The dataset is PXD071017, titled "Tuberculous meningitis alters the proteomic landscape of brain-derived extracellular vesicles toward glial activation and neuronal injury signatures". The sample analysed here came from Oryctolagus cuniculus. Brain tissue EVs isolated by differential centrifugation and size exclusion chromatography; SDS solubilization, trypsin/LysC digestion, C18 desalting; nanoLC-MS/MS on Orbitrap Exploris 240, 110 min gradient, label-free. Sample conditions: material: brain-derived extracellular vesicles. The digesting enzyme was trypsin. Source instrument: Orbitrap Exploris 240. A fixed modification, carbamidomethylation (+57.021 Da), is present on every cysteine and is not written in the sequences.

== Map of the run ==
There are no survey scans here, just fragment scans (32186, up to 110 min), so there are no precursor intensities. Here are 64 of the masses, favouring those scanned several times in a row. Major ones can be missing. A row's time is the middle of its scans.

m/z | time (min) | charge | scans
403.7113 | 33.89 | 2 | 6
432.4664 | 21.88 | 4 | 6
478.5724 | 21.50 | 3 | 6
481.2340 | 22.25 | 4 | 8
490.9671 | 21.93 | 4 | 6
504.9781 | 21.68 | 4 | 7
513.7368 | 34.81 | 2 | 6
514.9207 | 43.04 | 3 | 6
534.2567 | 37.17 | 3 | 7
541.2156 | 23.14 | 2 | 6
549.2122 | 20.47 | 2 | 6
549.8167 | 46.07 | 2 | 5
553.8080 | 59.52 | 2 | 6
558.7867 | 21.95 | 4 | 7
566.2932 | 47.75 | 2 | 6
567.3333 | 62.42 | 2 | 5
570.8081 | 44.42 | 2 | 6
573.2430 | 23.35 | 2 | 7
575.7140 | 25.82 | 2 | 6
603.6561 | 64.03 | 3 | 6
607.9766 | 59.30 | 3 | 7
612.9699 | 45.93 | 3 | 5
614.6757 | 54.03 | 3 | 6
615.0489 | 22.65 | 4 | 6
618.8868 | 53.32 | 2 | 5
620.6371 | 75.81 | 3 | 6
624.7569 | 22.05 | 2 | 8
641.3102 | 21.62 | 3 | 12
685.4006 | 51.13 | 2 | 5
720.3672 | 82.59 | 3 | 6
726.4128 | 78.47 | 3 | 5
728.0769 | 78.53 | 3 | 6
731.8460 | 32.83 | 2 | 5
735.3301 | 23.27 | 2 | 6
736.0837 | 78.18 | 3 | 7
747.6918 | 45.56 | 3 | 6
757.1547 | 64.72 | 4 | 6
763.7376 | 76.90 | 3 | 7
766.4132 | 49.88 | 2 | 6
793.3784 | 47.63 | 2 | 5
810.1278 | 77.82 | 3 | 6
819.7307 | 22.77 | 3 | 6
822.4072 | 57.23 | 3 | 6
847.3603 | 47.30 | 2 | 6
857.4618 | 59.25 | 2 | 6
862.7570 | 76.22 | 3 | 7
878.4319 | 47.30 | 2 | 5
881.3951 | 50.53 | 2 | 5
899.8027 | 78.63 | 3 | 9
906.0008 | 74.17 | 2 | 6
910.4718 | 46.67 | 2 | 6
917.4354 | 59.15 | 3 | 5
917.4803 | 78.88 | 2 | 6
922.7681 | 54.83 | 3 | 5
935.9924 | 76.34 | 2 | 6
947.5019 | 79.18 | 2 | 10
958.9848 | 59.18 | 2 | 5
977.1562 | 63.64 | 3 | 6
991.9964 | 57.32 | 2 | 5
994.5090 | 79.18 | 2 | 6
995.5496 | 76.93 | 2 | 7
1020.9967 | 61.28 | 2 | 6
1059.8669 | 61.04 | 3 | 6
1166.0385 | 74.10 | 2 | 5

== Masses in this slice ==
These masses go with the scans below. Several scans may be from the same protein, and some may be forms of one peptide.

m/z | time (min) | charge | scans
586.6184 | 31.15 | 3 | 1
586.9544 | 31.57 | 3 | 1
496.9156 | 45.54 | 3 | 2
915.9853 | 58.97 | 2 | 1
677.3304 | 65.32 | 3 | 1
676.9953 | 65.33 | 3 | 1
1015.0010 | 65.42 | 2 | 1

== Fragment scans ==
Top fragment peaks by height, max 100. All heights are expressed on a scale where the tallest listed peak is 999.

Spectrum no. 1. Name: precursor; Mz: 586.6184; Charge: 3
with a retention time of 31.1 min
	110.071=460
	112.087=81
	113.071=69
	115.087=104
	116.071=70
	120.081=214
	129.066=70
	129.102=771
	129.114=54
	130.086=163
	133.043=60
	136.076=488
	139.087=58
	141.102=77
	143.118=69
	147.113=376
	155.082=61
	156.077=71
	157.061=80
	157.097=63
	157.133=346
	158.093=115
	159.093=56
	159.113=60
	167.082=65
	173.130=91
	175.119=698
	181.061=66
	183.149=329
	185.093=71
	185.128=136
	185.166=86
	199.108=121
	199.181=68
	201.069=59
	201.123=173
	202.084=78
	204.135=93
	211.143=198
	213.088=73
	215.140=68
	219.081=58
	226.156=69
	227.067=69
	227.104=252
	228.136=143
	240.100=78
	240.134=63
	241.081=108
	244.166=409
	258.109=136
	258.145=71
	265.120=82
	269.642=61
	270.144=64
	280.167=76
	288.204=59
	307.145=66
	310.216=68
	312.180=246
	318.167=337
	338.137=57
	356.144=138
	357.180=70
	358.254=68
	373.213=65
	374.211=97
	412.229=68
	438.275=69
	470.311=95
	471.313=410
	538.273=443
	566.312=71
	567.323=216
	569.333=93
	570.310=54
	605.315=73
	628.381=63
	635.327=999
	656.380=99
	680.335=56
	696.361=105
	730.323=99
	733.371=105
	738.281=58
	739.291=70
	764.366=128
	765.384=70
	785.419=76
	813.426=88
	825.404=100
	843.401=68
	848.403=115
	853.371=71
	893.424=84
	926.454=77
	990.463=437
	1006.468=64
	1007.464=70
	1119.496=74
Explained peaks:
- y1 +R, 175.119
- y2 +H, 312.180
- y4 +PE, 538.273
- y4++, 269.642
- y5 +P, 635.327
- y5++, 318.167
- y6 +E, 764.366
- y7 +E, 893.424
- y8 +P, 990.463
- y9 +E, 1119.496
- b3 +GGS, 202.084
- y1-NH3, 158.093
- b9-NH3, 848.403
- internal PIV, 310.216
- internal EPE-H2O, 338.137
- internal EPE, 356.144
- internal VQE, 357.180
- internal PIVQ, 438.275
- immonium H, 110.071
- immonium R-NH3, 112.087
- immonium R, 129.114
Ranking:
1. GGSPIVQEPEEPPEHR	very strong, 99%
From: Ankyrin 2 (ANK2, A0A5F9CNS6)

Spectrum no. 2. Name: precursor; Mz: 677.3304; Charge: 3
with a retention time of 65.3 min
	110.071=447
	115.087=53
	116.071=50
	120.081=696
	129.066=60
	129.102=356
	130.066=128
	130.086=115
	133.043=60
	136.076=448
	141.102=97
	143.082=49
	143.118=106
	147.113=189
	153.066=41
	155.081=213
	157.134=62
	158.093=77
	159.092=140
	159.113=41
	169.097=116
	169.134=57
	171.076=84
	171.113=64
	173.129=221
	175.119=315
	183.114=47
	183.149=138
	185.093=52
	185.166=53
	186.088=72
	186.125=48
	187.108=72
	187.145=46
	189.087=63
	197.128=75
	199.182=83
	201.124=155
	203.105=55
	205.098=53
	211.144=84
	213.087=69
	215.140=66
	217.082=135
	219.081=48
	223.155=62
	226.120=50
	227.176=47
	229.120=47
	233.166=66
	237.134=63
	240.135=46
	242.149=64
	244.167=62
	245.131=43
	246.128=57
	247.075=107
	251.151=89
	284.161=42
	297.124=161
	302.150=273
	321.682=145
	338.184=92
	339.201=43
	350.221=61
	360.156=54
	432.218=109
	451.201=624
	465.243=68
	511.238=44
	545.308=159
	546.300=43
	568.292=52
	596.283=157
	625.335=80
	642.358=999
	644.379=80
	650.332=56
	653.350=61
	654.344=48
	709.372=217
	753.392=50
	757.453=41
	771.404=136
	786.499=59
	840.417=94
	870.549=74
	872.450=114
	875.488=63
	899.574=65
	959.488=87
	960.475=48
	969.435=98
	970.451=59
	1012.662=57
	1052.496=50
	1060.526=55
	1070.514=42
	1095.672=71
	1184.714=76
Explained peaks:
- y1 +R, 175.119
- y3 +QE, 432.218
- y4 +L, 545.308
- y5 +P, 642.358
- y5++, 321.682
- y6 +E, 771.404
- y7 +T, 872.450
- y8 +S, 959.488
- y9 +T, 1060.526
- b2 +MD, 247.075
- b3 +I, 360.156
- b5 +VH, 596.283
- b6 +L, 709.372
- b7 +M, 840.417
- b8 +E, 969.435
- b9 +T, 1070.514
- y1-NH3, 158.093
- y5-NH3, 625.335
- y6-H2O, 753.392
- b9-H2O, 1052.496
- a2, 219.081
- a5, 568.292
- internal PLQ, 339.201
- internal IVH, 350.221
- internal DIVH, 465.243
- internal HLME, 511.238
- immonium H, 110.071
Ranking:
1. MDIVHLMETSTEPLQER at M+1	very strong, 99%
From: Ankyrin 2 (ANK2, A0A5F9CNS6)

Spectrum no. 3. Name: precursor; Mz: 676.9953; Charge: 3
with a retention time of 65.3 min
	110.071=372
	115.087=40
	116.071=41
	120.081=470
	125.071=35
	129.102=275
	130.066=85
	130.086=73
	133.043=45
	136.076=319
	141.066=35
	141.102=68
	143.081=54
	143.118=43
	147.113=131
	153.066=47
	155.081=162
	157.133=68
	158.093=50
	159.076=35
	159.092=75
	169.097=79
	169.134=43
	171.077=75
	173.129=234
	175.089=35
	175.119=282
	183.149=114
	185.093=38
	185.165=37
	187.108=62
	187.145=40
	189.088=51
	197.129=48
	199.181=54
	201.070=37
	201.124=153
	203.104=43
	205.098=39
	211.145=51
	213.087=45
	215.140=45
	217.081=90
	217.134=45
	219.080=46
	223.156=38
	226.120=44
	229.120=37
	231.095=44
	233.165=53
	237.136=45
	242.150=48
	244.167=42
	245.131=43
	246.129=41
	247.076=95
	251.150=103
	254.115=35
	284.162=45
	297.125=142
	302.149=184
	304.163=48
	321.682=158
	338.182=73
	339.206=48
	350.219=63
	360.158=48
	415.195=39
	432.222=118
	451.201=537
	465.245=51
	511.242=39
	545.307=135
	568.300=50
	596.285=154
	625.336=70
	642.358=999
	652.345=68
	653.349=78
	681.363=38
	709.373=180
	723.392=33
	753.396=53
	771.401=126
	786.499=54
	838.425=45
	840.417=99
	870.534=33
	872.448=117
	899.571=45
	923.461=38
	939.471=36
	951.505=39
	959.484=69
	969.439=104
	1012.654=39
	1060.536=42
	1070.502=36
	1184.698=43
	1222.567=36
Explained peaks:
- y1 +R, 175.119
- y2 +E, 304.163
- y3 +Q, 432.222
- y4 +L, 545.307
- y5 +P, 642.358
- y5++, 321.682
- y6 +E, 771.401
- y7 +T, 872.448
- y8 +S, 959.484
- y9 +T, 1060.536
- b2 +MD, 247.076
- b3 +I, 360.158
- b5 +VH, 596.285
- b6 +L, 709.373
- b7 +M, 840.417
- b9 +ET, 1070.502
- y1-NH3, 158.093
- y3-NH3, 415.195
- y5-NH3, 625.336
- y6-H2O, 753.396
- a2, 219.080
- internal PLQ, 339.206
- internal IVH, 350.219
- internal DIVH, 465.245
- immonium H, 110.071
Ranking:
1. MDIVHLMETSTEPLQER	very strong, 99%
From: Ankyrin 2 (ANK2, A0A5F9CNS6)

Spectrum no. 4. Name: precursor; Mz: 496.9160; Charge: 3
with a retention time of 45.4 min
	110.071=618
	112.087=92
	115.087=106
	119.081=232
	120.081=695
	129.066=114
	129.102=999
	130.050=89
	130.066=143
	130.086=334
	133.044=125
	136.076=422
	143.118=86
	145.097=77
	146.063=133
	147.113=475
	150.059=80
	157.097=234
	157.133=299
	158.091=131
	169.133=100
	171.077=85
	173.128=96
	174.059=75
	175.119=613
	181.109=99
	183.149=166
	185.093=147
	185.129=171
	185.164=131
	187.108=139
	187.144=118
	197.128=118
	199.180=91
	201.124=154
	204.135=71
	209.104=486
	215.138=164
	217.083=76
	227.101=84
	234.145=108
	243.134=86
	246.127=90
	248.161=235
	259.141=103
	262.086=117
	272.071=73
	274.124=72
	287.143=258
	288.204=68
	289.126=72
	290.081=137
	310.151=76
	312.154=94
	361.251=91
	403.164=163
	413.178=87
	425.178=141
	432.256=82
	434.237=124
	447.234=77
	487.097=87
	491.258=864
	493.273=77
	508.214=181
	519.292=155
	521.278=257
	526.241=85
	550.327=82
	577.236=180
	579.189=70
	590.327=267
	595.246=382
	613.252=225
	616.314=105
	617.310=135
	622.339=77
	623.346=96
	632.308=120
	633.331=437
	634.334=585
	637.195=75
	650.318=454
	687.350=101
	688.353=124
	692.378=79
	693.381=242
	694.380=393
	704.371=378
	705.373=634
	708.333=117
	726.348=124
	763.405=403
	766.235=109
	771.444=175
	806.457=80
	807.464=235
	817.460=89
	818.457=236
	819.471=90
Explained peaks:
- y1 +K, 147.113
- y2 +T, 248.161
- y4 +CL, 521.278
- y5 +E, 650.318
- y6 +I, 763.405
- b2 +HA, 209.104
- b3 +T, 310.151
- b4 +D, 425.178
- b6 +TS, 613.252
- b7 +L, 726.348
- y1-H2O, 129.102
- y1-NH3, 130.086
- y5-H2O, 632.308
- b5-H2O, 508.214
- b6-H2O, 595.246
- b7-H2O, 708.333
- a2, 181.109
- internal IEC, 403.164
- immonium H, 110.071
- immonium C(cam), 133.044
Ranking:
1. HATDTSLIECLTK	very strong, 99%
From: Ankyrin 2 (ANK2, A0A5F9CNS6)

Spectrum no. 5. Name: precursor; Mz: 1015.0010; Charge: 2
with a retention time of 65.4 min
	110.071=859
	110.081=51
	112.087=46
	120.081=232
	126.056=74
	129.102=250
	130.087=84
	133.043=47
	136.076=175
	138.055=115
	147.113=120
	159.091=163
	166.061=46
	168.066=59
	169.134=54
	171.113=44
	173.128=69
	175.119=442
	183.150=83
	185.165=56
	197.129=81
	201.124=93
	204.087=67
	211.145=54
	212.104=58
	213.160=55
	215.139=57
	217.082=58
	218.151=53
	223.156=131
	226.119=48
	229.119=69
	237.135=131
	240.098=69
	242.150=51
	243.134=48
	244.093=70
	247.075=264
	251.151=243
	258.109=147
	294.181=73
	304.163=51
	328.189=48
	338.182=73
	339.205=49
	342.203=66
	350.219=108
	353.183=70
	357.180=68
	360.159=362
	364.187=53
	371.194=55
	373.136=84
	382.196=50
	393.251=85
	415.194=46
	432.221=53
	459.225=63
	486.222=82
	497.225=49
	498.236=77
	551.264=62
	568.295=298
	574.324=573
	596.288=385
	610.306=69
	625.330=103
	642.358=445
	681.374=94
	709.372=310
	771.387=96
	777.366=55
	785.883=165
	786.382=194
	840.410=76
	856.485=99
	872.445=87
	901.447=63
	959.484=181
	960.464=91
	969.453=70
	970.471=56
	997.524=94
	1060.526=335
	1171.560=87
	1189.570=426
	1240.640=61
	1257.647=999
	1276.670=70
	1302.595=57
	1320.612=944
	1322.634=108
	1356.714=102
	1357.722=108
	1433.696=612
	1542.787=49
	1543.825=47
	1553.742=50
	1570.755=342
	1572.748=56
Same neutral mass as scan 3, in a different charge state and at about the same time. Recurring here: scan 3's b7, y1, y2, y3, y5, y7, y8 and y9.
Explained peaks:
- y1 +R, 175.119
- y2 +E, 304.163
- y3 +Q, 432.221
- y5 +PL, 642.358
- y7 +TE, 872.445
- y8 +S, 959.484
- y9 +T, 1060.526
- y10 +E, 1189.570
- y11 +M, 1320.612
- y12 +L, 1433.696
- y13 +H, 1570.755
- y13++, 785.883
- b2 +MD, 247.075
- b3 +I, 360.159
- b4 +V, 459.225
- b5 +H, 596.288
- b6 +L, 709.372
- b7 +M, 840.410
- b8 +E, 969.453
- y3-NH3, 415.194
- y5-NH3, 625.330
- y10-H2O, 1171.560
- y11-H2O, 1302.595
- y13-NH3, 1553.742
- y13-NH3++, 777.366
- a5, 568.295
- a6, 681.374
- internal PL-CO, 183.150
- internal IV-CO, 185.165
- internal DI-CO, 201.124
- internal PL, 211.145
- internal IV, 213.160
- internal HL-CO, 223.156
- internal DI, 229.119
- internal VH, 237.135
- internal QE-H2O, 240.098
- internal LQ, 242.150
- internal HL, 251.151
- internal QE, 258.109
- internal DIV, 328.189
- internal PLQ, 339.205
- internal IVH, 350.219
- internal LQE-H2O, 353.183
- internal LQE, 371.194
- immonium H, 110.071
- immonium R-NH3, 112.087
- y13++ isotope, 786.382
Ranking:
1. MDIVHLMETSTEPLQER	strong, 90%
From: Ankyrin 2 (ANK2, A0A5F9CNS6)

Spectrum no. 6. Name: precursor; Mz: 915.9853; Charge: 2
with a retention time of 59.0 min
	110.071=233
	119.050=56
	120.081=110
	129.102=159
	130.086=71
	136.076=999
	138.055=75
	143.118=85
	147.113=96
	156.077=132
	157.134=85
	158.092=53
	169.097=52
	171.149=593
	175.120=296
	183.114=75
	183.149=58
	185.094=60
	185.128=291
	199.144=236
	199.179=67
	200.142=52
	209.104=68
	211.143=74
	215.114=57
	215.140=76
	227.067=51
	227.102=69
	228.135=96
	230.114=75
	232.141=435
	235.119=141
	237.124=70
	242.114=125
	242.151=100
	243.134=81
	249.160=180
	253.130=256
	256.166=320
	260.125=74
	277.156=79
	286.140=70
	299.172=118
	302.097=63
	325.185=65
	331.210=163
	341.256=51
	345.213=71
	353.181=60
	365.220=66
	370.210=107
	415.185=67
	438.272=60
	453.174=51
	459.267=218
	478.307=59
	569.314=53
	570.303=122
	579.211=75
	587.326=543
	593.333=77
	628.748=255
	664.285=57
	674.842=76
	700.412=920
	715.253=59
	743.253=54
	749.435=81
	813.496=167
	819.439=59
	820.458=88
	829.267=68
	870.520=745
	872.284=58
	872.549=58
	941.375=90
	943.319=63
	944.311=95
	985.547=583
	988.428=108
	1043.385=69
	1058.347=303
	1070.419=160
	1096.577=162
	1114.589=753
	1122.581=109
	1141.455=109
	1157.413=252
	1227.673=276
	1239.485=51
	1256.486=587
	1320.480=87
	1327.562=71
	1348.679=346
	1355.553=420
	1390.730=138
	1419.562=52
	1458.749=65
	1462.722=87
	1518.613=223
Explained peaks:
- y1 +K, 147.113
- y3 +FA, 365.220
- y4 +I, 478.307
- y5 +D, 593.333
- y8 +AGV, 820.458
- y11 +SNT, 1122.581
- y13 +PE, 1348.679
- y13++, 674.842
- y14 +N, 1462.722
- b2 +LA, 185.128
- b3 +A, 256.166
- y1-H2O, 129.102
- y1-NH3, 130.086
- a2, 157.134
- immonium F, 120.081
Ranking:
1. LAALNPESNTAGVDIFAK	strong, 90%
From: Chloride intracellular channel protein 1 (CLIC1, Q95MF9)

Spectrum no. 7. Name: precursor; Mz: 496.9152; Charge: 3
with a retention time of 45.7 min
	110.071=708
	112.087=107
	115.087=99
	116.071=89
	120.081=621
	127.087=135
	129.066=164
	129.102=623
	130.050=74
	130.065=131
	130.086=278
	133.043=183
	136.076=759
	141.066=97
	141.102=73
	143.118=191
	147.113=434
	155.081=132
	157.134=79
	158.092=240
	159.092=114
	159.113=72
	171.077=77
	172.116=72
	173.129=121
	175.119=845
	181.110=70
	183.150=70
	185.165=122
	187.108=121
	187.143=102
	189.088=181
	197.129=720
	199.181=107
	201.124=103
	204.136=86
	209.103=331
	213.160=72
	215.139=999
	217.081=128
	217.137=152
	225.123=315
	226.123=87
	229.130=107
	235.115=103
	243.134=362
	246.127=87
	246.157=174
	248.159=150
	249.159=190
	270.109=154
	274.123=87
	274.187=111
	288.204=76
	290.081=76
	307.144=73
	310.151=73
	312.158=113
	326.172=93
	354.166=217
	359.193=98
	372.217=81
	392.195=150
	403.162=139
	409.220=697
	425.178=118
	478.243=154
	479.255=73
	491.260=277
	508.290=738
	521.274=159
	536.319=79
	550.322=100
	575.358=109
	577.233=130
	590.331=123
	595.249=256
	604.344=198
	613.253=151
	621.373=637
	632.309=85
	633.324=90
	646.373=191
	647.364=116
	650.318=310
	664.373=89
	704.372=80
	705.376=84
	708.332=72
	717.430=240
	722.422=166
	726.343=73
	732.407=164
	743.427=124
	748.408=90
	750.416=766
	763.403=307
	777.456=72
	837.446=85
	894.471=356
Same precursor as scan 4 and at about the same time. The peaks in common include scan 4's b4, b6, b7, y1, y2, y4, y5 and y6.
Explained peaks:
- y1 +K, 147.113
- y2 +T, 248.159
- y4 +CL, 521.274
- y5 +E, 650.318
- y6 +I, 763.403
- b2 +HA, 209.103
- b3 +T, 310.151
- b4 +D, 425.178
- b6 +TS, 613.253
- b7 +L, 726.343
- y1-H2O, 129.102
- y1-NH3, 130.086
- y2-NH3++, 116.071
- y5-H2O, 632.309
- b6-H2O, 595.249
- b7-H2O, 708.332
- a2, 181.110
- immonium H, 110.071
- immonium C(cam), 133.043
Ranking:
1. HATDTSLIECLTK	very strong, 99%
From: Ankyrin 2 (ANK2, A0A5F9CNS6)
Apparently also in the isolation window: ELELVYAR, 2+, precursor 496.77. Ions: y1 175.119, b2 243.134, y2 246.157, y3 409.220, y4 508.290, y5 621.373, y6 750.416

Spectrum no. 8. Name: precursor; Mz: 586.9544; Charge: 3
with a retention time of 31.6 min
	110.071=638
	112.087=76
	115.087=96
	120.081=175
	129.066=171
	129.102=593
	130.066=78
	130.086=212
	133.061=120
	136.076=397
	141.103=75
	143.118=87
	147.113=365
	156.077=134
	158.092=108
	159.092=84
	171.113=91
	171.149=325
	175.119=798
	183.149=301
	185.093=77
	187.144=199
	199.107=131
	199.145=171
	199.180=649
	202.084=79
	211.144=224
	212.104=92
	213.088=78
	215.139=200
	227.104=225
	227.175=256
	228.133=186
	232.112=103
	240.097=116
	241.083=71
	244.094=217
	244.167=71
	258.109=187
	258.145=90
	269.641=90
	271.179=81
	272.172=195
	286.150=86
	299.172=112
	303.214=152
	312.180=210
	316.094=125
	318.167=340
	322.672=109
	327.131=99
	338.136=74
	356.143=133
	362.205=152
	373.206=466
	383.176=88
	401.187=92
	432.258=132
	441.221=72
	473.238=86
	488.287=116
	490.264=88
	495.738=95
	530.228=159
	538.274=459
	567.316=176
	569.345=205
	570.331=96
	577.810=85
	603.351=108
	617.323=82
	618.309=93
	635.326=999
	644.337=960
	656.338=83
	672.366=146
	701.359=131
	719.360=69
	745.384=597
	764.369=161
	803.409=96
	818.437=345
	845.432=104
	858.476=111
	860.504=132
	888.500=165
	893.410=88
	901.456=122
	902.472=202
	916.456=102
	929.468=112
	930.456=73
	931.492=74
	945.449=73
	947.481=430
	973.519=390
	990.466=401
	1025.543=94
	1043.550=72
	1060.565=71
Explained peaks:
- y1 +R, 175.119
- y2 +H, 312.180
- y3 +E, 441.221
- y4 +P, 538.274
- y4++, 269.641
- y5 +P, 635.326
- y5++, 318.167
- y6 +E, 764.369
- y7 +E, 893.410
- y8 +P, 990.466
- y8++, 495.738
- b3 +GGS, 202.084
- y1-NH3, 158.092
- internal EPE-H2O, 338.136
- internal EPE, 356.143
- internal PIVQE, 567.316
- immonium H, 110.071
- immonium R-NH3, 112.087
Ranking:
1. GGSPIVQEPEEPPEHR at M+1	very strong, 99%
From: Ankyrin 2 (ANK2, A0A5F9CNS6)

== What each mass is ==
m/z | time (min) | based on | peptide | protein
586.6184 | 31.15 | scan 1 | GGSPIVQEPEEPPEHR | ANK2
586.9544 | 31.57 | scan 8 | GGSPIVQEPEEPPEHR at M+1 | ANK2
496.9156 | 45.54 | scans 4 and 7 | HATDTSLIECLTK | ANK2
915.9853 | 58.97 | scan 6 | LAALNPESNTAGVDIFAK | CLIC1
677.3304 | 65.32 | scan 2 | MDIVHLMETSTEPLQER at M+1 | ANK2
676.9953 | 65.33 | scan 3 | MDIVHLMETSTEPLQER | ANK2
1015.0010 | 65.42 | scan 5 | MDIVHLMETSTEPLQER | ANK2

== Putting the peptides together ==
- Scans 1, 2, 3, 4, 5, 7 and 8: 3 peptides of Ankyrin 2 (ANK2, A0A5F9CNS6). These scans cover residues 3581-3593, 3597-3613 and 3774-3789 of its 3805 residues.